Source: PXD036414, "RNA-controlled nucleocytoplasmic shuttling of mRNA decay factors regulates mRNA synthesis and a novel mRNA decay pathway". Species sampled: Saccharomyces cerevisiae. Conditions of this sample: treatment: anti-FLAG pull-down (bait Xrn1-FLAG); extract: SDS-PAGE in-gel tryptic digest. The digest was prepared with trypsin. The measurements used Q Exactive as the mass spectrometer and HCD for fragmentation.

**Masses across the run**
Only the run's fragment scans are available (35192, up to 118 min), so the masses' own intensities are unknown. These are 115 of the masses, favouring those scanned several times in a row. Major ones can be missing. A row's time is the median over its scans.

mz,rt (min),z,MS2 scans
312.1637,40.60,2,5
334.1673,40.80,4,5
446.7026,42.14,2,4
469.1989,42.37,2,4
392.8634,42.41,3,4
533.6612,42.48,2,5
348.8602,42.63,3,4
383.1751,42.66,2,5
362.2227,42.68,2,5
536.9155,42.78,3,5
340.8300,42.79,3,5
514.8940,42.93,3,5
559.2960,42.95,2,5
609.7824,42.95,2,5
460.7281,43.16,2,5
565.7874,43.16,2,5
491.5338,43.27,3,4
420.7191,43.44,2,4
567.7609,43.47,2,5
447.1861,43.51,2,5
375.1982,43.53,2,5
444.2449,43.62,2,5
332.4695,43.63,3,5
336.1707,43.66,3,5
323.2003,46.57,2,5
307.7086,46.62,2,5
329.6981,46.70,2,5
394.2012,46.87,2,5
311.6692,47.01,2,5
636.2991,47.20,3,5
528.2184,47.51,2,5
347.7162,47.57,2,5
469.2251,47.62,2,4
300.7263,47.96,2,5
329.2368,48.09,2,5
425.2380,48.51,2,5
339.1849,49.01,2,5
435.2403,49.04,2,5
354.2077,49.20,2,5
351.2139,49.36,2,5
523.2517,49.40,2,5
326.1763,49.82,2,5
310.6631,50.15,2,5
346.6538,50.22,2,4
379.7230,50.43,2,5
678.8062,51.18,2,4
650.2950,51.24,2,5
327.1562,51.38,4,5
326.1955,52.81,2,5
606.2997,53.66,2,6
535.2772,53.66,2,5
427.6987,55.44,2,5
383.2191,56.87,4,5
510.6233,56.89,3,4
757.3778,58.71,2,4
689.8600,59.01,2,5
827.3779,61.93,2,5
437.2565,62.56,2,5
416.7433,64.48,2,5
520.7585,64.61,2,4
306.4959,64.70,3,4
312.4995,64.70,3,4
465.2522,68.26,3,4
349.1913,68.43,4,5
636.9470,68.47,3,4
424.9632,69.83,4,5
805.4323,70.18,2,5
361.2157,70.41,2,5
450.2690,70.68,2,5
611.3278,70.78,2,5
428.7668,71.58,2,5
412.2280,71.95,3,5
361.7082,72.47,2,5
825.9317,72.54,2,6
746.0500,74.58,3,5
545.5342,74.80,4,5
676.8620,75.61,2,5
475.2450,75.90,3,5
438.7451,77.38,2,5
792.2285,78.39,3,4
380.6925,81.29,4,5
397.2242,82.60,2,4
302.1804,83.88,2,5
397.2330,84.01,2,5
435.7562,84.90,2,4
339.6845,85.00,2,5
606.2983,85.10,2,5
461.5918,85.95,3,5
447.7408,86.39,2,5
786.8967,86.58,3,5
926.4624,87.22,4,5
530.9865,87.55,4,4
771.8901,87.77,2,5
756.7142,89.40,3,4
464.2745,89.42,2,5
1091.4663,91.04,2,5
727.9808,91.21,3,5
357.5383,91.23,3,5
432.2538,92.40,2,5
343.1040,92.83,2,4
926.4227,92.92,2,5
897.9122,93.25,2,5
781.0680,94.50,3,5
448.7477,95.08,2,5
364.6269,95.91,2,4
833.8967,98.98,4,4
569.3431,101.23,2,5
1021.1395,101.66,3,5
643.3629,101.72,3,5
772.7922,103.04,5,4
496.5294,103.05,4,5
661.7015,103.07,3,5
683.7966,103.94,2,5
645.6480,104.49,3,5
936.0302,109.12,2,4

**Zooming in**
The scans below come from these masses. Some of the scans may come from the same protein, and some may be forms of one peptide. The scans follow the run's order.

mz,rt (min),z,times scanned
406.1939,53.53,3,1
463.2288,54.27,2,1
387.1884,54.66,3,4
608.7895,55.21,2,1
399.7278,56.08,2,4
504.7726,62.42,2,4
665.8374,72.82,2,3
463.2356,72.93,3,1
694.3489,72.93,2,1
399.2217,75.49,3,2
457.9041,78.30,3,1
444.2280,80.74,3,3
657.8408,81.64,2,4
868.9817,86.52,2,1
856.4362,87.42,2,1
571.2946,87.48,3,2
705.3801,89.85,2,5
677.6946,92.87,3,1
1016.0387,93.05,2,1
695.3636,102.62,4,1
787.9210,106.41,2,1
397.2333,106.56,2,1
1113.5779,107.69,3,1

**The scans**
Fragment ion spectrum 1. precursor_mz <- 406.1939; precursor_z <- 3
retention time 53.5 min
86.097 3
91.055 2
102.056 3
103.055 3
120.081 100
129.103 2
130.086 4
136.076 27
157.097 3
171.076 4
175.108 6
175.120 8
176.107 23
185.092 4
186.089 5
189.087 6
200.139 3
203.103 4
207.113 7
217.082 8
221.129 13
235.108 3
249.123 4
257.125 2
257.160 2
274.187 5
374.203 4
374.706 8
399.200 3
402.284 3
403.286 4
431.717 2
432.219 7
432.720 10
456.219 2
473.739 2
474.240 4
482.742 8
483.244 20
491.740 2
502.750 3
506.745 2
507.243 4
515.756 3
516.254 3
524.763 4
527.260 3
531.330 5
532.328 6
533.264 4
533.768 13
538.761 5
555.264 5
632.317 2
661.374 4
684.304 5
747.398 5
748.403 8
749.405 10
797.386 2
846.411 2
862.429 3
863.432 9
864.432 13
Peak annotations: 175.120: y(1) +R, 555.264: y(4) +GH[Carbamidomethyl]E, 684.304: y(5) +E, 797.386: y(6) +I, 399.200: y(6) 2+, 456.219: y(7) 2+ +N, 491.740: y(8) 2+ +A, 527.260: y(9) 2+ +A, 235.108: b(2) +YA, 533.264: b(5) +ANI, 482.742: y(8)-H2O 2+, 516.254: b(5)-NH3, 207.113: a(2), 86.097: immonium L/I, 102.056: immonium E, 136.076: immonium Y
Rank 1: YAANIEGH[Carbamidomethyl]ER (tentative, 55%); alternatively YAANIEGHE[Carbamidomethyl]R (speculative, 15%)
Same sequence; the site is what is uncertain.
From: 5'-3' exoribonuclease 1 (XRN1, P22147), if the peptide is right

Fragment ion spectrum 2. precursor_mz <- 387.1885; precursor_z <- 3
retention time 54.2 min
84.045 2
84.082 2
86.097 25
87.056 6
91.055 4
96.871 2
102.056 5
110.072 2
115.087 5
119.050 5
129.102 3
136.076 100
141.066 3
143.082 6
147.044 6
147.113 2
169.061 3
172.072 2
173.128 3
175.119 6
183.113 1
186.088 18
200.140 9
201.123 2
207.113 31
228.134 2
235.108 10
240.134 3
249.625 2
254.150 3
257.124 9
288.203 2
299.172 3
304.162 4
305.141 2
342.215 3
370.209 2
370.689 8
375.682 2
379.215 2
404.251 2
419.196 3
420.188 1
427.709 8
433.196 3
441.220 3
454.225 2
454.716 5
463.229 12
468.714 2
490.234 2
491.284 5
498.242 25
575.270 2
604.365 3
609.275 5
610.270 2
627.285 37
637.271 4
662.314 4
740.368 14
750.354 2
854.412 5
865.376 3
Peak annotations: 175.119: y(1) +R, 304.162: y(2) +E, 441.220: y(3) +H, 498.242: y(4) +G, 249.625: y(4) 2+, 627.285: y(5) +E, 740.368: y(6) +I, 370.689: y(6) 2+, 854.412: y(7) +N, 427.709: y(7) 2+, 463.229: y(8) 2+ +A, 235.108: b(2) +YA, 420.188: b(4) +AN, 662.314: b(6) +IE, 609.275: y(5)-H2O, 305.141: y(5)-H2O 2+, 419.196: y(7)-NH3 2+, 454.225: y(8)-H2O 2+, 454.716: y(8)-NH3 2+, 490.234: y(9)-NH3 2+, 207.113: a(2), 115.087: int(AA-CO), 143.082: int(AA), 186.088: int(AN), 200.140: int(NI-CO), 228.134: int(NI), 257.124: int(AAN), 299.172: int(ANI), 370.209: int(AANI), 84.045: immonium E-H2O, 86.097: immonium L/I, 87.056: immonium N, 102.056: immonium E, 110.072: immonium H, 136.076: immonium Y
Rank 1: YAANIEGHER (firm, 99%)
From: 5'-3' exoribonuclease 1 (XRN1, P22147)

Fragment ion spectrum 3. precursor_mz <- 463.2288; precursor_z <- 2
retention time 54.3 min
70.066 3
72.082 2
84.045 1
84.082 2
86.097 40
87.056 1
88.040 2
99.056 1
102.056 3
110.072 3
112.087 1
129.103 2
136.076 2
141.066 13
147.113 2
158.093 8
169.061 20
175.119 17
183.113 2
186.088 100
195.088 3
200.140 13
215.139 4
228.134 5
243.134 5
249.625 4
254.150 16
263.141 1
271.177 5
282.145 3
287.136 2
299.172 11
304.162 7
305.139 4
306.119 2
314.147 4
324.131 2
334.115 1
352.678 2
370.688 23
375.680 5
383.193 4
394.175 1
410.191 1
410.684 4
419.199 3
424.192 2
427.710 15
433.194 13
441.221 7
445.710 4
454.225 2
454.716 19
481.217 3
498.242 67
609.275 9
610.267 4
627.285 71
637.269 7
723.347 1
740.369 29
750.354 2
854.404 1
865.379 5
Compared with scan 2, this peptide measures about 234.10 Da lighter. The peaks in common include scan 2's y(3), y(4), y(4) 2+, y(5), y(6), y(6) 2+, y(7) and y(7) 2+. Moved by the same mass: that scan's b(4) to 186.088 (b(2) here).
Peak annotations: 175.119: y(1) +R, 304.162: y(2) +E, 441.221: y(3) +H, 498.242: y(4) +G, 249.625: y(4) 2+, 627.285: y(5) +E, 314.147: y(5) 2+, 740.369: y(6) +I, 370.688: y(6) 2+, 854.404: y(7) +N, 427.710: y(7) 2+, 186.088: b(2) +AN, 299.172: b(3) +I, 287.136: y(2)-NH3, 424.192: y(3)-NH3, 481.217: y(4)-NH3, 609.275: y(5)-H2O, 305.139: y(5)-H2O 2+, 723.347: y(6)-NH3, 419.199: y(7)-NH3 2+, 169.061: b(2)-NH3, 282.145: b(3)-NH3, 158.093: a(2), 271.177: a(3), 454.225: precursor-H2O 2+, 454.716: precursor-NH3 2+, 195.088: int(GH), 200.140: int(NI-CO), 215.139: int(IE-CO), 228.134: int(NI), 243.134: int(IE), 306.119: int(EGH-H2O), 324.131: int(EGH), 84.045: immonium E-H2O, 86.097: immonium L/I, 87.056: immonium N, 102.056: immonium E, 110.072: immonium H, 112.087: immonium R-NH3
Rank 1: ANIEGHER (firm, 99%)
From: 5'-3' exoribonuclease 1 (XRN1, P22147)

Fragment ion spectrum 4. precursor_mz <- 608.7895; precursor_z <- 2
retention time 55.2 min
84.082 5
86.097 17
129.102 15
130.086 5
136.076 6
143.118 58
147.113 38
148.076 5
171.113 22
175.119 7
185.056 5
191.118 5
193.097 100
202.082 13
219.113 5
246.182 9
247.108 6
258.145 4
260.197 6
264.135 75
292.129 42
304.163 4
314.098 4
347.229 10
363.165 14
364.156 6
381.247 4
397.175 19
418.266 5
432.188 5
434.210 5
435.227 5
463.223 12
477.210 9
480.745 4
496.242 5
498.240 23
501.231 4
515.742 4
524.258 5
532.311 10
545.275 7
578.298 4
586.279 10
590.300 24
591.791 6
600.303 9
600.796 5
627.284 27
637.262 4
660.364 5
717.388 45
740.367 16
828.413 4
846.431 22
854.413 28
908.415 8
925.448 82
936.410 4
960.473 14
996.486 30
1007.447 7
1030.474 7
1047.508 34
Against scan 2, this peptide measures about 57.02 Da heavier. Shared peaks include scan 2's y(1), y(2), y(4), y(5), y(6), y(7) and y(8) 2+. Moved by the same mass: scan 2's b(2) to 292.129, b(4) to 477.210.
Peak annotations: 175.119: y(1) +R, 304.163: y(2) +E, 498.240: y(4) +GH, 627.284: y(5) +E, 740.367: y(6) +I, 854.413: y(7) +N, 925.448: y(8) +A, 463.223: y(8) 2+, 996.486: y(9) +A, 292.129: b(2) +[Carbamidomethyl]-YA, 363.165: b(3) +A, 477.210: b(4) +N, 590.300: b(5) +I, 908.415: y(8)-NH3, 193.097: a(1), 264.135: a(2), 86.097: immonium L/I, 136.076: immonium Y
Rank 1: [Carbamidomethyl]-YAANIEGHER (fair, 80%)
From: 5'-3' exoribonuclease 1 (XRN1, P22147), if the peptide is right

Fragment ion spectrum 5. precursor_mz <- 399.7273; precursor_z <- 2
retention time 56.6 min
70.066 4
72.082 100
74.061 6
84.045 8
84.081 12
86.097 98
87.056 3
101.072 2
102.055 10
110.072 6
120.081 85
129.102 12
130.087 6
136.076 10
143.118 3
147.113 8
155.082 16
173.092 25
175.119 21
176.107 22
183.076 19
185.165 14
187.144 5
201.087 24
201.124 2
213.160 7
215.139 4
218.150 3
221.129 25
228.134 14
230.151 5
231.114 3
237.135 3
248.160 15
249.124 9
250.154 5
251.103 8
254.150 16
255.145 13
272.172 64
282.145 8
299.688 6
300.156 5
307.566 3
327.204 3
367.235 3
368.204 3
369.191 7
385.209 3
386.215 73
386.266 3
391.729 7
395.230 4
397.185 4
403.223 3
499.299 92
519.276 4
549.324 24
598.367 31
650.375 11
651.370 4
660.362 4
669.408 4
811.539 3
Peak annotations: 175.119: y(1) +R, 272.172: y(2) +P, 386.215: y(3) +N, 499.299: y(4) +L, 250.154: y(4) 2+, 598.367: y(5) +V, 299.688: y(5) 2+, 669.408: y(6) +A, 201.087: b(2) +EA, 300.156: b(3) +V, 255.145: y(2)-NH3, 368.204: y(3)-H2O, 369.191: y(3)-NH3, 183.076: b(2)-H2O, 282.145: b(3)-H2O, 395.230: b(4)-H2O, 102.055: a(1), 173.092: a(2), 185.165: int(VL-CO), 213.160: int(VL), 228.134: int(LN), 327.204: int(VLN), 70.066: immonium P, 72.082: immonium V, 84.045: immonium E-H2O, 86.097: immonium L/I, 87.056: immonium N
Rank 1: EAVLNPR (firm, 99%)
From: 5'-3' exoribonuclease 1 (XRN1, P22147)

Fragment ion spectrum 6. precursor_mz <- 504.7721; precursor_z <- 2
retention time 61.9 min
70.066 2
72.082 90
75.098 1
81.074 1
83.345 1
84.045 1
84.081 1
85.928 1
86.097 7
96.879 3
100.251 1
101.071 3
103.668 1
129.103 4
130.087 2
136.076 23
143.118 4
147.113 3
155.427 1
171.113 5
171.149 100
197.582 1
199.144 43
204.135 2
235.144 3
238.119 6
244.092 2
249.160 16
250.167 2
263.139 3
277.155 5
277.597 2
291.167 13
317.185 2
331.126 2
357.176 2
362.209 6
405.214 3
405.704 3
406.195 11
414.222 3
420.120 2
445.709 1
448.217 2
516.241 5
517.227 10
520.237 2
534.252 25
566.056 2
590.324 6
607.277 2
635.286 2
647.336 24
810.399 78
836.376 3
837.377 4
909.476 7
Peak annotations: 147.113: y(1) +K, 204.135: y(2) +G, 291.167: y(3) +S, 406.195: y(4) +D, 534.252: y(5) +Q, 647.336: y(6) +I, 810.399: y(7) +Y, 405.704: y(7) 2+, 909.476: y(8) +V, 199.144: b(2) +VV, 362.209: b(3) +Y, 129.103: y(1)-H2O, 130.087: y(1)-NH3, 516.241: y(5)-H2O, 517.227: y(5)-NH3, 171.149: a(2), 235.144: int(VY-CO), 244.092: int(QD), 249.160: int(YI-CO), 263.139: int(VY), 277.155: int(YI), 331.126: int(QDS), 357.176: int(IQD), 405.214: int(YIQ), 520.237: int(YIQD), 72.082: immonium V, 84.045: immonium Q-NH3, 84.081: immonium K-NH3, 86.097: immonium L/I, 101.071: immonium Q, 136.076: immonium Y
Rank 1: VVYIQDSGK (firm, 99%)
From: 5'-3' exoribonuclease 1 (XRN1, P22147)

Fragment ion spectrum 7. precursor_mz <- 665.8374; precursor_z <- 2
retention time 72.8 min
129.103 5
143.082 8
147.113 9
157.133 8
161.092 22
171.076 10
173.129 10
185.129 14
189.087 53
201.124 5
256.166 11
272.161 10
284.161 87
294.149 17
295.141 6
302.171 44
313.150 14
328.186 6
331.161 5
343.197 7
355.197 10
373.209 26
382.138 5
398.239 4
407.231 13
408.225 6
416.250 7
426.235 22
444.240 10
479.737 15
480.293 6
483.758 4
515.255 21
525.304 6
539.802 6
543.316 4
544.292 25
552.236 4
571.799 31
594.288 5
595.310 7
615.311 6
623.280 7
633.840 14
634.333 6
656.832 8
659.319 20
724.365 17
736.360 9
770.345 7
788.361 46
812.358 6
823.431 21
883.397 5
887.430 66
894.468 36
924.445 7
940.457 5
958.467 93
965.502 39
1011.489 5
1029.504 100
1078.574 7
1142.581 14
Peak annotations: 147.113: y(1) +K, 294.149: y(2) +M[Oxidation], 407.231: y(3) +I, 544.292: y(4) +H, 659.319: y(5) +D, 788.361: y(6) +E, 887.430: y(7) +V, 958.467: y(8) +A, 479.737: y(8) 2+, 1029.504: y(9) +A, 515.255: y(9) 2+, 1142.581: y(10) +I, 571.799: y(10) 2+, 615.311: y(11) 2+ +S, 189.087: b(2) +TS, 302.171: b(3) +I, 373.209: b(4) +A, 543.316: b(6) +AV, 924.445: b(9) +EDH, 129.103: y(1)-H2O, 480.293: y(4)-CH4SO, 724.365: y(6)-CH4SO, 770.345: y(6)-H2O, 823.431: y(7)-CH4SO, 894.468: y(8)-CH4SO, 940.457: y(8)-H2O, 965.502: y(9)-CH4SO, 1011.489: y(9)-H2O, 539.802: y(10)-CH4SO 2+, 171.076: b(2)-H2O, 284.161: b(3)-H2O, 355.197: b(4)-H2O, 426.235: b(5)-H2O, 525.304: b(6)-H2O, 161.092: a(2), 633.840: precursor-CH4SO 2+, 656.832: precursor-H2O 2+, 143.082: int(AA), 157.133: int(IA-CO), 173.129: int(SI-CO), 185.129: int(IA), 201.124: int(SI), 256.166: int(IAA), 272.161: int(SIA), 343.197: int(SIAA), 382.138: int(EDH)
Rank 1: TSIAAVEDHIM[Oxidation]K (firm, 99%)
From: 5'-3' exoribonuclease 1 (XRN1, P22147)

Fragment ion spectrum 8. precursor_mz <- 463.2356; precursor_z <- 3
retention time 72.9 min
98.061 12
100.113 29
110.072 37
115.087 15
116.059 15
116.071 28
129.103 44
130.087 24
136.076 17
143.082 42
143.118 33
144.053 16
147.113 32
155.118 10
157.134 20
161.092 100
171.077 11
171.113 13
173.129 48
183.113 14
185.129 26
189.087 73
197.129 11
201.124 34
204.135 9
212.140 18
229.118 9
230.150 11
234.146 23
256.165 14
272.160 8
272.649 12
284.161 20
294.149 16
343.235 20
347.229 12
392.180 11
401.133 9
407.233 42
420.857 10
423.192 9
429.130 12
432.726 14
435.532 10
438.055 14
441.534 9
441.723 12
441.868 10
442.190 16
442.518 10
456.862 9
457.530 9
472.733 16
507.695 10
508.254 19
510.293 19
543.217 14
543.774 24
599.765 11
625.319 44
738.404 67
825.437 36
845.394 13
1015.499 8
Peak annotations: 147.113: y(1) +K, 294.149: y(2) +M[Oxidation], 407.233: y(3) +I, 272.649: y(4) 2+ +H, 845.394: y(6) +ED[Carbamidomethyl], 423.192: y(6) 2+, 472.733: y(7) 2+ +V, 1015.499: y(8) +A, 508.254: y(8) 2+, 543.774: y(9) 2+ +A, 189.087: b(2) +TS, 129.103: y(1)-H2O, 130.087: y(1)-NH3, 230.150: y(2)-CH4SO, 343.235: y(3)-CH4SO, 171.077: b(2)-H2O, 284.161: b(3)-H2O, 161.092: a(2), 256.165: int(IAA), 272.160: int(SIA), 110.072: immonium H
Rank 1: TSIAAVED[Carbamidomethyl]HIM[Oxidation]K (tentative, 40%); alternatively TSIAAVE[Carbamidomethyl]DHIM[Oxidation]K (speculative, 25%); alternatively TSIAAVEDH[Carbamidomethyl]IM[Oxidation]K (speculative, 10%)
Same sequence; the site is what is uncertain.
From: 5'-3' exoribonuclease 1 (XRN1, P22147), if the peptide is right

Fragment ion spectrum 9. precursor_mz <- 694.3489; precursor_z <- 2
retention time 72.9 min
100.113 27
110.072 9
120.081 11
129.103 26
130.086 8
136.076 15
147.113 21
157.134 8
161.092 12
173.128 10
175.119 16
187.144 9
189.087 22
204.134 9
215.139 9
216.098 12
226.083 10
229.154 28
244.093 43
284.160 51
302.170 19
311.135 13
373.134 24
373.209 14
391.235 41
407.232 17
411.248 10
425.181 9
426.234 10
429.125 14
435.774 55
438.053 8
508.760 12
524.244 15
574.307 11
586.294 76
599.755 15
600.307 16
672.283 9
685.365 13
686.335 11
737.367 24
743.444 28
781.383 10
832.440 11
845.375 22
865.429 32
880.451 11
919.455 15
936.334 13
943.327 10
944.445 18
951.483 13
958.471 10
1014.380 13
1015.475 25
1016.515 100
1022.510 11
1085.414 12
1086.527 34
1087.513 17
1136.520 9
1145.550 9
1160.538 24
Peak annotations: 147.113: y(1) +K, 407.232: y(3) +IM[Oxidation], 845.375: y(6) +EDH[Carbamidomethyl], 944.445: y(7) +V, 1015.475: y(8) +A, 1086.527: y(9) +A, 600.307: y(10) 2+ +I, 189.087: b(2) +TS, 302.170: b(3) +I, 373.209: b(4) +A, 129.103: y(1)-H2O, 130.086: y(1)-NH3, 781.383: y(6)-CH4SO, 880.451: y(7)-CH4SO, 951.483: y(8)-CH4SO, 284.160: b(3)-H2O, 426.234: b(5)-H2O, 161.092: a(2), 110.072: immonium H
Rank 1: TSIAAVEDH[Carbamidomethyl]IM[Oxidation]K (tentative, 40%); alternatively TSIAAVED[Carbamidomethyl]HIM[Oxidation]K (speculative, 20%); alternatively TSIAAVE[Carbamidomethyl]DHIM[Oxidation]K (speculative, 15%)
Same sequence; the site is what is uncertain.
From: 5'-3' exoribonuclease 1 (XRN1, P22147), if the peptide is right

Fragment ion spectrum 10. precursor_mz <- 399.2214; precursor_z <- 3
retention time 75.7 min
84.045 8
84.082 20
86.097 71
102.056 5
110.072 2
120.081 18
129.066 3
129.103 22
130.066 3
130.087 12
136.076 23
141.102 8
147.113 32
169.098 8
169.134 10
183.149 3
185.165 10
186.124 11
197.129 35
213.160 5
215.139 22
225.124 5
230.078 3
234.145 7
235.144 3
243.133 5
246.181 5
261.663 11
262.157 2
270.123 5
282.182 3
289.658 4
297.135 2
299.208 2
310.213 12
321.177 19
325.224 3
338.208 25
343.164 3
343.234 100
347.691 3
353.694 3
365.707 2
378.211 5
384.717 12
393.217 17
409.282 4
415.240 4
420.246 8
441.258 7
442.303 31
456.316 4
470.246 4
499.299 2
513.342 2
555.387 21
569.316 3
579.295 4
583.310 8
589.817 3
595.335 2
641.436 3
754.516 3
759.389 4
Peak annotations: 147.113: y(1) +K, 234.145: y(2) +S, 321.177: y(3) +S, 420.246: y(4) +V, 583.310: y(5) +Y, 384.717: y(6) 2+ +K[Carbamidomethyl], 441.258: y(7) 2+ +L, 129.103: y(1)-H2O, 130.087: y(1)-NH3, 297.135: b(2)-H2O, 595.335: b(4)-H2O, 759.389: b(5)-NH3, 393.217: precursor-H2O 3+, 84.045: immonium Q-NH3, 84.082: immonium K-NH3, 86.097: immonium L/I, 136.076: immonium Y
Rank 1: QWLK[Carbamidomethyl]YVSSK (good, 90%)
From: 5'-3' exoribonuclease 1 (XRN1, P22147)

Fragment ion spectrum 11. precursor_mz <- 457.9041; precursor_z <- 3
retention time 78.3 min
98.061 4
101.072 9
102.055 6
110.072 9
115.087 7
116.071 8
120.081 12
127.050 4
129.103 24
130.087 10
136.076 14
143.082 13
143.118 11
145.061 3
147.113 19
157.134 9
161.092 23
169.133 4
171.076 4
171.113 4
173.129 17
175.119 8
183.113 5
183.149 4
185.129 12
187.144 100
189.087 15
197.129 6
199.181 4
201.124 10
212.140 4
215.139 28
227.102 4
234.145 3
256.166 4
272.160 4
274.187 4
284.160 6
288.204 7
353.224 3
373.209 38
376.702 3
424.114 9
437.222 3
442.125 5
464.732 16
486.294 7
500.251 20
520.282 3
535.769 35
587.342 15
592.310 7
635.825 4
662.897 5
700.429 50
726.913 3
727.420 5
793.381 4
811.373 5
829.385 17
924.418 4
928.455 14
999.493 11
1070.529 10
Peak annotations: 147.113: y(1) +K, 829.385: y(6), 928.455: y(7) +V, 464.732: y(7) 2+, 999.493: y(8) +A, 500.251: y(8) 2+, 1070.529: y(9) +A, 535.769: y(9) 2+, 592.310: y(10) 2+ +I, 635.825: y(11) 2+ +S, 189.087: b(2) +TS, 373.209: b(4) +IA, 129.103: y(1)-H2O, 130.087: y(1)-NH3, 811.373: y(6)-H2O, 171.076: b(2)-H2O, 284.160: b(3)-H2O, 161.092: a(2), 256.166: int(IAA), 272.160: int(SIA), 102.055: immonium E, 110.072: immonium H
Rank 1: TSIAAVEDH[Carbamidomethyl]IMK (speculative, 35%); alternatively TSIAAVED[Carbamidomethyl]HIMK (speculative, 20%); alternatively TSIAAVEDHIM[Carbamidomethyl]K (speculative, 10%); alternatively TSIAAVE[Carbamidomethyl]DHIMK (speculative, 10%)
Same sequence; the site is what is uncertain.
From: 5'-3' exoribonuclease 1 (XRN1, P22147), if the peptide is right

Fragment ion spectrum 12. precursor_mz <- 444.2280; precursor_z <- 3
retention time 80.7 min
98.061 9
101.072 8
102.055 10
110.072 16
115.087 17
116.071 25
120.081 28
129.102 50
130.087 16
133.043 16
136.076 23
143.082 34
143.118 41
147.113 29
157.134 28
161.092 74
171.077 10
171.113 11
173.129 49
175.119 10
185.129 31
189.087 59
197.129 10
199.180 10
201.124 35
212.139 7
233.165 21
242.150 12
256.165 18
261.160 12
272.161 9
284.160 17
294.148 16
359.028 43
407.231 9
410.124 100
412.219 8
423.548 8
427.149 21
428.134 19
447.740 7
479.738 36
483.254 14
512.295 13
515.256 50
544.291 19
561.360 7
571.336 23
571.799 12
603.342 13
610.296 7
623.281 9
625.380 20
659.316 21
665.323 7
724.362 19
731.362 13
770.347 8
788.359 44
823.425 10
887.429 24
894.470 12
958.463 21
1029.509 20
Same neutral mass as scan 7, at another charge, but 8 min later. Shared peaks include that scan's y(5), y(6), y(7), y(8), y(8) 2+, y(9), y(9) 2+ and y(10) 2+.
Peak annotations: 147.113: y(1) +K, 294.148: y(2) +M[Oxidation], 407.231: y(3) +I, 544.291: y(4) +H, 659.316: y(5) +D, 788.359: y(6) +E, 887.429: y(7) +V, 958.463: y(8) +A, 479.738: y(8) 2+, 1029.509: y(9) +A, 515.256: y(9) 2+, 571.799: y(10) 2+ +I, 189.087: b(2) +TS, 129.102: y(1)-H2O, 130.087: y(1)-NH3, 724.362: y(6)-CH4SO, 770.347: y(6)-H2O, 894.470: y(8)-CH4SO, 447.740: y(8)-CH4SO 2+, 483.254: y(9)-CH4SO 2+, 171.077: b(2)-H2O, 284.160: b(3)-H2O, 161.092: a(2), 242.150: int(AAV), 256.165: int(IAA), 272.161: int(SIA), 102.055: immonium E, 110.072: immonium H
Rank 1: TSIAAVEDHIM[Oxidation]K (firm, 99%)
From: 5'-3' exoribonuclease 1 (XRN1, P22147)

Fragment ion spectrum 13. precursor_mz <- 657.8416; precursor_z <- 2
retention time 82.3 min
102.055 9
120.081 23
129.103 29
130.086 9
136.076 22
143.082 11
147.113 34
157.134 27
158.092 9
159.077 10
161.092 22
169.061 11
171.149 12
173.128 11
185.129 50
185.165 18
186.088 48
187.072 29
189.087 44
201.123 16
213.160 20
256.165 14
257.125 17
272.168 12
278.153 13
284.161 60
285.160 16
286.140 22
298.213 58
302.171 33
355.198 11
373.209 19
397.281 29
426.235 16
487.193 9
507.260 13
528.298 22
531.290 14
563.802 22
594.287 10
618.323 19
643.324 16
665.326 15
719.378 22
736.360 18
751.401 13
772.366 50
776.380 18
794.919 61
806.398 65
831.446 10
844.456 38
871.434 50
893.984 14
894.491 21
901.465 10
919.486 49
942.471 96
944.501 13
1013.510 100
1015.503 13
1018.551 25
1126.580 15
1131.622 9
Compared with scan 7, this peptide measures about 15.99 Da lighter. The peaks in common include that scan's b(2), b(3), b(4) and y(1). Moved by the same mass: that scan's y(2) to 278.153, y(4) to 528.298, y(5) to 643.324, y(6) to 772.366, y(7) to 871.434.
Peak annotations: 147.113: y(1) +K, 278.153: y(2) +M, 528.298: y(4) +HI, 643.324: y(5) +D, 772.366: y(6) +E, 871.434: y(7) +V, 942.471: y(8) +A, 1013.510: y(9) +A, 507.260: y(9) 2+, 563.802: y(10) 2+ +I, 189.087: b(2) +TS, 302.171: b(3) +I, 373.209: b(4) +A, 129.103: y(1)-H2O, 130.086: y(1)-NH3, 284.161: b(3)-H2O, 355.198: b(4)-H2O, 426.235: b(5)-H2O, 161.092: a(2), 256.165: int(IAA), 102.055: immonium E
Rank 1: TSIAAVEDHIMK (firm, 99%)
From: 5'-3' exoribonuclease 1 (XRN1, P22147)

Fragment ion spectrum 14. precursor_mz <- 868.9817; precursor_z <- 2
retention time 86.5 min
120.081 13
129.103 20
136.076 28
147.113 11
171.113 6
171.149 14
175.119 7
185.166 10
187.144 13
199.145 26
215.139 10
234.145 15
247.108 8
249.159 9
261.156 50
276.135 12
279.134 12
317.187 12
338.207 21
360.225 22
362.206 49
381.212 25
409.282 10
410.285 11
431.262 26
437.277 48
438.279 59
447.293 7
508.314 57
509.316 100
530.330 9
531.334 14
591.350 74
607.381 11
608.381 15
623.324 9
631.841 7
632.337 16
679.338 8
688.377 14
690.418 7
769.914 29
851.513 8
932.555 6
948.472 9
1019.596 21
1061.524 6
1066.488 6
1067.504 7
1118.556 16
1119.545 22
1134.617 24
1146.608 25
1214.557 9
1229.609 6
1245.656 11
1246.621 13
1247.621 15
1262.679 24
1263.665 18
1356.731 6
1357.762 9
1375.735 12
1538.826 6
Against scan 6, this peptide measures about 728.42 Da heavier. Shared peaks include scan 6's b(2), b(3) and y(1). Shifted by that mass: scan 6's y(2) to 932.555 (y(8) here), y(3) to 1019.596 (y(9) here), y(4) to 1134.617 (y(10) here), y(5) to 1262.679 (y(11) here), y(6) to 1375.735 (y(12) here).
Peak annotations: 147.113: y(1) +K, 234.145: y(2) +S, 381.212: y(3) +F, 591.350: y(5) +PI, 690.418: y(6) +V, 438.279: y(7) 2+ +K[Carbamidomethyl], 932.555: y(8) +G, 1019.596: y(9) +S, 1134.617: y(10) +D, 1262.679: y(11) +Q, 631.841: y(11) 2+, 1375.735: y(12) +I, 688.377: y(12) 2+, 1538.826: y(13) +Y, 769.914: y(13) 2+, 199.145: b(2) +VV, 362.206: b(3) +Y, 1146.608: b(10), 1356.731: b(12) +PI, 129.103: y(1)-H2O, 1245.656: y(11)-NH3, 623.324: y(11)-NH3 2+, 1357.762: y(12)-H2O, 171.149: a(2), 120.081: immonium F, 136.076: immonium Y
Rank 1: VVYIQDSGK[Carbamidomethyl]VPIFSK (good, 90%)
From: 5'-3' exoribonuclease 1 (XRN1, P22147)

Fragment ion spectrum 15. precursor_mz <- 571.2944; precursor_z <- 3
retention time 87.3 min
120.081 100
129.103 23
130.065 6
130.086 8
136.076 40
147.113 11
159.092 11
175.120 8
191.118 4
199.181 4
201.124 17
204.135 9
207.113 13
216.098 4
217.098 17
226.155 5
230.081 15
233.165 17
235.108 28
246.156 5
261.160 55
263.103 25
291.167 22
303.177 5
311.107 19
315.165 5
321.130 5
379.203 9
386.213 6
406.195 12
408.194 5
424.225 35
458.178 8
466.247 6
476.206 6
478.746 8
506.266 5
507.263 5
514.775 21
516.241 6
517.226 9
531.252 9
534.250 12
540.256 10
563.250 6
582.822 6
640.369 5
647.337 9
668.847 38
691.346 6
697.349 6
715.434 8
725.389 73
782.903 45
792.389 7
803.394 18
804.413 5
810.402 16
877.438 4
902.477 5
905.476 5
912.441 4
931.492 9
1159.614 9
Compared with scan 6, the neutral mass is about 703.33 Da heavier. Shared peaks include that scan's y(1), y(2), y(3), y(4), y(5), y(6) and y(7). Shifted by that mass: that scan's b(2) to 902.477 (b(8) here).
Peak annotations: 147.113: y(1) +K, 204.135: y(2) +G, 291.167: y(3) +S, 406.195: y(4) +D, 534.250: y(5) +Q, 647.337: y(6) +I, 810.402: y(7) +Y, 582.822: y(10) 2+ +RVV, 668.847: y(12) 2+ +GD, 725.389: y(13) 2+ +L, 782.903: y(14) 2+ +D, 263.103: b(2) +FD, 902.477: b(8), 129.103: y(1)-H2O, 130.086: y(1)-NH3, 516.241: y(5)-H2O, 517.226: y(5)-NH3, 315.165: y(6)-H2O 2+, 792.389: y(7)-H2O, 235.108: a(2), 120.081: immonium F, 136.076: immonium Y
Rank 1: FDLGDRVVYIQDSGK (firm, 99%)
From: 5'-3' exoribonuclease 1 (XRN1, P22147)

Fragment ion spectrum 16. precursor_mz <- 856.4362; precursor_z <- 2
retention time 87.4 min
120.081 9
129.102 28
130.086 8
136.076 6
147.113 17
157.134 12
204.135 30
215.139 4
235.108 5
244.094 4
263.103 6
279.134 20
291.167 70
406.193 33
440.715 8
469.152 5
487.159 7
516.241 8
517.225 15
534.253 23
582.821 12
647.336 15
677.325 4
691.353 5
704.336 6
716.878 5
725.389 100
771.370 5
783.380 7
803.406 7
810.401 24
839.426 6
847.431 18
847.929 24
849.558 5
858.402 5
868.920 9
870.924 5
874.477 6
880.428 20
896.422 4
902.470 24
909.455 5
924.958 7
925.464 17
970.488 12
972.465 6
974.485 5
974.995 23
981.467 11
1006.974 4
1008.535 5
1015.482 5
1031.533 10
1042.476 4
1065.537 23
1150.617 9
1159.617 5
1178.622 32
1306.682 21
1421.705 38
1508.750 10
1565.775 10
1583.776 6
Same neutral mass as scan 15, in a different charge state and at about the same time. The peaks in common include scan 15's y(2), y(3), y(4), y(5), y(6), y(7), y(10) 2+ and y(13) 2+.
Peak annotations: 147.113: y(1) +K, 204.135: y(2) +G, 291.167: y(3) +S, 406.193: y(4) +D, 534.253: y(5) +Q, 647.336: y(6) +I, 810.401: y(7) +Y, 1008.535: y(9) +VV, 582.821: y(10) 2+ +R, 725.389: y(13) 2+ +LGD, 263.103: b(2) +FD, 704.336: b(6), 803.406: b(7) +V, 902.470: b(8) +V, 1065.537: b(9) +Y, 1178.622: b(10) +I, 1306.682: b(11) +Q, 1421.705: b(12) +D, 1508.750: b(13) +S, 783.380: b(14) 2+ +G, 129.102: y(1)-H2O, 130.086: y(1)-NH3, 516.241: y(5)-H2O, 517.225: y(5)-NH3, 716.878: y(13)-NH3 2+, 235.108: a(2), 874.477: a(8), 847.431: precursor-H2O 2+, 847.929: precursor-NH3 2+, 244.094: int(QD), 120.081: immonium F, 136.076: immonium Y
Rank 1: FDLGDRVVYIQDSGK (firm, 99%)
From: 5'-3' exoribonuclease 1 (XRN1, P22147)

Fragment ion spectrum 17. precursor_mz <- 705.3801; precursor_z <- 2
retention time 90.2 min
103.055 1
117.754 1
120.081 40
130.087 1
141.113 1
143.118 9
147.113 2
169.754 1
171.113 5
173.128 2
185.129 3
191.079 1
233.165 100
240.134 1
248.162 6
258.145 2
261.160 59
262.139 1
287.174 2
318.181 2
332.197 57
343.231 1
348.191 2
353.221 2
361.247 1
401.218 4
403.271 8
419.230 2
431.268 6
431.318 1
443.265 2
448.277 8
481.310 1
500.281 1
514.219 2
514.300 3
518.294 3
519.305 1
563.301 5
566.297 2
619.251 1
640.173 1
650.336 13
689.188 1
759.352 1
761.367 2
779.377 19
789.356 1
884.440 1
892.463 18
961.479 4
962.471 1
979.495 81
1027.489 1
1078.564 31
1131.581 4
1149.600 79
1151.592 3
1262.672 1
Peak annotations: 147.113: y(1) +K, 248.162: y(2) +T, 361.247: y(3) +L, 448.277: y(4) +S, 563.301: y(5) +D, 650.336: y(6) +S, 779.377: y(7) +E, 892.463: y(8) +L, 979.495: y(9) +S, 1078.564: y(10) +V, 1149.600: y(11) +A, 261.160: b(2) +FI, 332.197: b(3) +A, 431.268: b(4) +V, 518.294: b(5) +S, 130.087: y(1)-NH3, 343.231: y(3)-H2O, 761.367: y(7)-H2O, 961.479: y(9)-H2O, 1131.581: y(11)-H2O, 566.297: y(11)-H2O 2+, 233.165: a(2), 403.271: a(4), 143.118: int(AV-CO), 171.113: int(AV), 185.129: int(IA), 240.134: int(AVS-H2O), 258.145: int(AVS), 120.081: immonium F
Rank 1: FIAVSLESDSLTK (firm, 99%)
From: 5'-3' exoribonuclease 1 (XRN1, P22147)

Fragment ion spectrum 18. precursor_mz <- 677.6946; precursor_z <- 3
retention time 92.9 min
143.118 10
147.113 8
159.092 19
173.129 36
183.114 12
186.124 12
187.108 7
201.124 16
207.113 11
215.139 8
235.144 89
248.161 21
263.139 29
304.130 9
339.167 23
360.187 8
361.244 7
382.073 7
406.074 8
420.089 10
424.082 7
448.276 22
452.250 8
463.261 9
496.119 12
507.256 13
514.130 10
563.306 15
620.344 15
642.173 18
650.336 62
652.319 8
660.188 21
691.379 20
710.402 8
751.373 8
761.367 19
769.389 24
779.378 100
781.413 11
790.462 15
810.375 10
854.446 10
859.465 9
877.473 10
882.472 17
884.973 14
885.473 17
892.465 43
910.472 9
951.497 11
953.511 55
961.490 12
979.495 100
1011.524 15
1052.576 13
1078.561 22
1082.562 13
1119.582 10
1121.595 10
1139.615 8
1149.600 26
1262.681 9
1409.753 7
Against scan 17, this peptide measures about 621.32 Da heavier. Recurring here: that scan's y(4), y(5), y(6), y(7), y(8), y(9), y(10) and y(11). Shifted by that mass: scan 17's b(2) to 882.472 (b(7) here), b(3) to 953.511 (b(8) here), b(4) to 1052.576 (b(9) here), b(5) to 1139.615 (b(10) here).
Peak annotations: 147.113: y(1) +K, 248.161: y(2) +T, 361.244: y(3) +L, 448.276: y(4) +S, 563.306: y(5) +D, 650.336: y(6) +S, 779.378: y(7) +E, 892.465: y(8) +L, 979.495: y(9) +S, 1078.561: y(10) +V, 1149.600: y(11) +A, 1262.681: y(12) +I, 1409.753: y(13) +F, 884.973: y(16) 2+ +SSK[Carbamidomethyl], 263.139: b(2) +YV, 769.389: b(6), 882.472: b(7) +I, 953.511: b(8) +A, 1052.576: b(9) +V, 1139.615: b(10) +S, 691.379: b(12) 2+ +LE, 761.367: y(7)-H2O, 961.490: y(9)-H2O, 751.373: b(6)-H2O, 1121.595: b(10)-H2O, 235.144: a(2), 173.129: int(SL-CO), 183.114: int(SL-H2O), 187.108: int(VS), 201.124: int(SL), 215.139: int(LT), 360.187: int(SSK[Carbamidomethyl]), 507.256: int(SSK[Carbamidomethyl]F), 885.473: y(16) 2+ isotope
Rank 1: YVSSK[Carbamidomethyl]FIAVSLESDSLTK (fair, 70%)
From: 5'-3' exoribonuclease 1 (XRN1, P22147), if the peptide is right

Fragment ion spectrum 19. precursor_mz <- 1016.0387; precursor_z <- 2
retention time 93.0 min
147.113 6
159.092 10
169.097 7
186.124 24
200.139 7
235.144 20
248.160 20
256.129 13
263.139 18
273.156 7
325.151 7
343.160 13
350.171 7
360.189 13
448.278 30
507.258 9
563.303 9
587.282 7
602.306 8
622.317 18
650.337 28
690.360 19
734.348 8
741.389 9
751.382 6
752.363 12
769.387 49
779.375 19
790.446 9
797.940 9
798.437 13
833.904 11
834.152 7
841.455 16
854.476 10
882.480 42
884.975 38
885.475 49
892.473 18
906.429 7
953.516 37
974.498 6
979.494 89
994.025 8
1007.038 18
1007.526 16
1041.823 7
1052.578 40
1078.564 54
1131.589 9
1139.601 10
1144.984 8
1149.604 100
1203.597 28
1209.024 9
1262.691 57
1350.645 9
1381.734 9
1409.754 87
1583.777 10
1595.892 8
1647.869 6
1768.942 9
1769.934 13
Relative to scan 17, the neutral mass is about 621.32 Da heavier. Shared peaks include scan 17's y(4), y(5), y(6), y(7), y(8), y(9), y(10) and y(11). Shifted by that mass: scan 17's b(2) to 882.480 (b(7) here), b(3) to 953.516 (b(8) here), b(4) to 1052.578 (b(9) here), b(5) to 1139.601 (b(10) here).
Peak annotations: 147.113: y(1) +K, 248.160: y(2) +T, 448.278: y(4) +SL, 563.303: y(5) +D, 650.337: y(6) +S, 779.375: y(7) +E, 892.473: y(8) +L, 979.494: y(9) +S, 1078.564: y(10) +V, 1149.604: y(11) +A, 1262.691: y(12) +I, 1409.754: y(13) +F, 797.940: y(14) 2+ +K[Carbamidomethyl], 841.455: y(15) 2+ +S, 1768.942: y(16) +S, 884.975: y(16) 2+, 263.139: b(2) +YV, 350.171: b(3) +S, 622.317: b(5) +SK[Carbamidomethyl], 769.387: b(6) +F, 882.480: b(7) +I, 953.516: b(8) +A, 1052.578: b(9) +V, 1139.601: b(10) +S, 1381.734: b(12) +LE, 1583.777: b(14) +SD, 1131.589: y(11)-H2O, 751.382: b(6)-H2O, 752.363: b(6)-NH3, 235.144: a(2), 741.389: a(6), 854.476: a(7), 1007.038: precursor-H2O 2+, 1007.526: precursor-NH3 2+, 273.156: int(SK[Carbamidomethyl]), 360.189: int(SSK[Carbamidomethyl]), 507.258: int(SSK[Carbamidomethyl]F), 798.437: y(14) 2+ isotope, 885.475: y(16) 2+ isotope, 1769.934: y(16) isotope
Rank 1: YVSSK[Carbamidomethyl]FIAVSLESDSLTK (good, 90%)
From: 5'-3' exoribonuclease 1 (XRN1, P22147)

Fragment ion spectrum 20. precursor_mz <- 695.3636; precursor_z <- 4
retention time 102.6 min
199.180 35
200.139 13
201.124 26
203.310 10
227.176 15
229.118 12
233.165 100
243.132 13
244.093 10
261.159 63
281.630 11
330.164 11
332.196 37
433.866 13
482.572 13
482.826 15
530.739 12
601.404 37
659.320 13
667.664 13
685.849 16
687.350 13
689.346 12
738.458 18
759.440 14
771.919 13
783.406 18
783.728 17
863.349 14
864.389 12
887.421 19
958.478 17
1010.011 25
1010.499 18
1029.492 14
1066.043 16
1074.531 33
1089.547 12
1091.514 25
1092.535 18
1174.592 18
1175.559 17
Peak annotations: 659.320: y(5), 330.164: y(5) 2+, 887.421: y(7) +VE, 958.478: y(8) +A, 1029.492: y(9) +A, 1010.011: y(18) 2+, 1074.531: y(19) 2+ +E, 1174.592: y(21) 2+ +SL, 783.406: y(21) 3+, 261.159: b(2) +FI, 332.196: b(3) +A, 233.165: a(2), 201.124: int(SL), 229.118: int(VE)
Rank 1: FIAVSLESDSLTK[Carbamidomethyl]TSIAAVEDHIM[Oxidation]K (speculative, 25%); alternatively FIAVSLESD[Carbamidomethyl]SLTKTSIAAVEDHIM[Oxidation]K (speculative, 15%)
Same sequence; the site is what is uncertain.
From: 5'-3' exoribonuclease 1 (XRN1, P22147), if the peptide is right

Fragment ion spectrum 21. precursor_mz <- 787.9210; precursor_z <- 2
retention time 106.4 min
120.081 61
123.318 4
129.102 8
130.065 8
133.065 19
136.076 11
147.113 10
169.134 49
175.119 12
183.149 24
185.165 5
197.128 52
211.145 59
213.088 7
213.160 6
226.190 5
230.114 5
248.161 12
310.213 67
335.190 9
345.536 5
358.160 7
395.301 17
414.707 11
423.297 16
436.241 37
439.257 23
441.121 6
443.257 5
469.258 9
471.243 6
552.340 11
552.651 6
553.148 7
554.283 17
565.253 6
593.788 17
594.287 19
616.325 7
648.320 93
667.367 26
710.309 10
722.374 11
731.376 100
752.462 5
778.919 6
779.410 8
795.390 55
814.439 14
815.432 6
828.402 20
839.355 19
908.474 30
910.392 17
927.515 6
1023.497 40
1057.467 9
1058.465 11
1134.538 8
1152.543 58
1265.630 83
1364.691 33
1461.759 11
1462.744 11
Peak annotations: 147.113: y(1) +K, 248.161: y(2) +T, 335.190: y(3) +S, 436.241: y(4) +T, 648.320: y(6) +PD, 795.390: y(7) +F, 908.474: y(8) +L, 1023.497: y(9) +D, 1152.543: y(10) +E, 1265.630: y(11) +L, 1364.691: y(12) +V, 1461.759: y(13) +P, 731.376: y(13) 2+, 211.145: b(2) +IP, 310.213: b(3) +V, 423.297: b(4) +L, 552.340: b(5) +E, 667.367: b(6) +D, 927.515: b(8) +LF, 129.102: y(1)-H2O, 1134.538: y(10)-H2O, 722.374: y(13)-H2O 2+, 183.149: a(2), 395.301: a(4), 778.919: precursor-H2O 2+, 779.410: precursor-NH3 2+, 169.134: int(PV-CO), 185.165: int(VL-CO), 197.128: int(PV), 213.088: int(PD), 213.160: int(VL), 358.160: int(LED), 439.257: int(PVLE), 471.243: int(LEDL), 554.283: int(PVLED), 120.081: immonium F
Rank 1: IPVLEDLFPDTSTK (firm, 99%)
From: 5'-3' exoribonuclease 1 (XRN1, P22147)

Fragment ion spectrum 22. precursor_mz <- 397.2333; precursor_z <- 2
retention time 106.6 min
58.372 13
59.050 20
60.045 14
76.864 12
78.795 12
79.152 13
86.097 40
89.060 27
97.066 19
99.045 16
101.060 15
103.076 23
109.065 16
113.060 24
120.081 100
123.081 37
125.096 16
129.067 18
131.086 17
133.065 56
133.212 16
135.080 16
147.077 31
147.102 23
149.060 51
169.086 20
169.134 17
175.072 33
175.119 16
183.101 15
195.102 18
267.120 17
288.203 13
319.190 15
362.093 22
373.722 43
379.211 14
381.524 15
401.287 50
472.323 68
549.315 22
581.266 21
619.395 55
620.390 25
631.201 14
Peak annotations: 175.119: y(1) +R, 288.203: y(2) +L, 401.287: y(3) +L, 472.323: y(4) +A, 619.395: y(5) +F, 175.072: b(2) +SS, 60.045: a(1), 147.077: a(2), 86.097: immonium L/I, 120.081: immonium F
Rank 1: SSFALLR (firm, 99%)
From: 5'-3' exoribonuclease 1 (XRN1, P22147)

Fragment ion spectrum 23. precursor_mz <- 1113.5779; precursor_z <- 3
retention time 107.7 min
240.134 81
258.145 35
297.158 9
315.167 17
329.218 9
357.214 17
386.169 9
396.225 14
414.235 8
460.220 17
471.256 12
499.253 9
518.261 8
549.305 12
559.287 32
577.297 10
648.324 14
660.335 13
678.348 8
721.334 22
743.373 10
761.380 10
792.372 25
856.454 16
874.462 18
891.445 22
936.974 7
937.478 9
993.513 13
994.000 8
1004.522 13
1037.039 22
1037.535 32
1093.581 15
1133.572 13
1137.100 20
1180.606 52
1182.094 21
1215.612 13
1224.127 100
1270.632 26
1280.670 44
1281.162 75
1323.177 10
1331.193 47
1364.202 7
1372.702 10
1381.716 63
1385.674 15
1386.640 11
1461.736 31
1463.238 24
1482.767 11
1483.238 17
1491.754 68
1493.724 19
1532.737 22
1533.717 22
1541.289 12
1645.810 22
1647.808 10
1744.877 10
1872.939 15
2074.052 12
Peak annotations: 721.334: y(7), 792.372: y(8) +A, 891.445: y(9) +V, 1004.522: y(10) +I, 1133.572: y(11) +E, 1270.632: y(12) +H, 1385.674: y(13) +D, 1532.737: y(14) +F, 1645.810: y(15) +L, 1744.877: y(16) +V, 1872.939: y(17) +Q, 936.974: y(17) 2+, 993.513: y(18) 2+ +I, 1037.039: y(19) 2+ +S, 1093.581: y(20) 2+ +L, 1137.100: y(21) 2+ +S, 1180.606: y(22) 2+ +S, 1224.127: y(23) 2+ +S, 1280.670: y(24) 2+ +L, 1331.193: y(25) 2+ +T, 1381.716: y(26) 2+ +T, 1463.238: y(27) 2+ +Y, 1491.754: y(28) 2+ +G, 1541.289: y(29) 2+ +V, 258.145: b(3) +GTV, 357.214: b(4) +V, 414.235: b(5) +G, 577.297: b(6) +Y, 678.348: b(7) +T, 1372.702: y(26)-H2O 2+, 1482.767: y(28)-H2O 2+, 1483.238: y(28)-NH3 2+, 240.134: b(3)-H2O, 396.225: b(5)-H2O, 559.287: b(6)-H2O, 660.335: b(7)-H2O, 761.380: b(8)-H2O, 874.462: b(9)-H2O, 329.218: a(4), 549.305: a(6), 937.478: y(17) 2+ isotope, 1037.535: y(19) 2+ isotope, 1281.162: y(24) 2+ isotope
Rank 1: GTVVGYTTLSSSLSIQVLFDHEIVAGNNFGGR (firm, 99%)
From: 5'-3' exoribonuclease 1 (XRN1, P22147)

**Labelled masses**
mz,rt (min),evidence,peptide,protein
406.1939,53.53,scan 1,YAANIEGH[Carbamidomethyl]ER (uncertain),"XRN1, if the peptide is right"
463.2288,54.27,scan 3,ANIEGHER,XRN1
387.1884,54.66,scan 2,YAANIEGHER,XRN1
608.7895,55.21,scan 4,[Carbamidomethyl]-YAANIEGHER (uncertain),"XRN1, if the peptide is right"
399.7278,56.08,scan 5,EAVLNPR,XRN1
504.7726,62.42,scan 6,VVYIQDSGK,XRN1
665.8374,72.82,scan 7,TSIAAVEDHIM[Oxidation]K,XRN1
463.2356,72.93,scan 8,TSIAAVED[Carbamidomethyl]HIM[Oxidation]K (only a guess),"XRN1, if the peptide is right"
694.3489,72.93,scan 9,TSIAAVEDH[Carbamidomethyl]IM[Oxidation]K (only a guess),"XRN1, if the peptide is right"
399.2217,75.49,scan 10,QWLK[Carbamidomethyl]YVSSK,XRN1
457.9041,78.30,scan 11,TSIAAVEDH[Carbamidomethyl]IMK (only a guess),"XRN1, if the peptide is right"
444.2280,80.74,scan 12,TSIAAVEDHIM[Oxidation]K,XRN1
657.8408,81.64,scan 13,TSIAAVEDHIMK,XRN1
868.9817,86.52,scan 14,VVYIQDSGK[Carbamidomethyl]VPIFSK,XRN1
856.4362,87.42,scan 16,FDLGDRVVYIQDSGK,XRN1
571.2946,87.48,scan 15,FDLGDRVVYIQDSGK,XRN1
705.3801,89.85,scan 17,FIAVSLESDSLTK,XRN1
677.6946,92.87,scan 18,YVSSK[Carbamidomethyl]FIAVSLESDSLTK (uncertain),"XRN1, if the peptide is right"
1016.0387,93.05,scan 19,YVSSK[Carbamidomethyl]FIAVSLESDSLTK,XRN1
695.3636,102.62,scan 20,FIAVSLESDSLTK[Carbamidomethyl]TSIAAVEDHIM[Oxidation]K (only a guess),"XRN1, if the peptide is right"
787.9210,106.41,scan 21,IPVLEDLFPDTSTK,XRN1
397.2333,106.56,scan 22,SSFALLR,XRN1
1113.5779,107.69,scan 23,GTVVGYTTLSSSLSIQVLFDHEIVAGNNFGGR,XRN1

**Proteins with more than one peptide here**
- Scans 2, 3, 5, 6, 7, 10, 12, 13, 14, 15, 16, 17, 19, 21, 22 and 23: 13 peptides of 5'-3' exoribonuclease 1 (XRN1, P22147). These scans cover residues 1072-1085, 1096-1139, 1148-1161 and 1165-1217 of its 1528 residues. Scans 1, 4, 8, 9, 11, 18 and 20 may belong here too.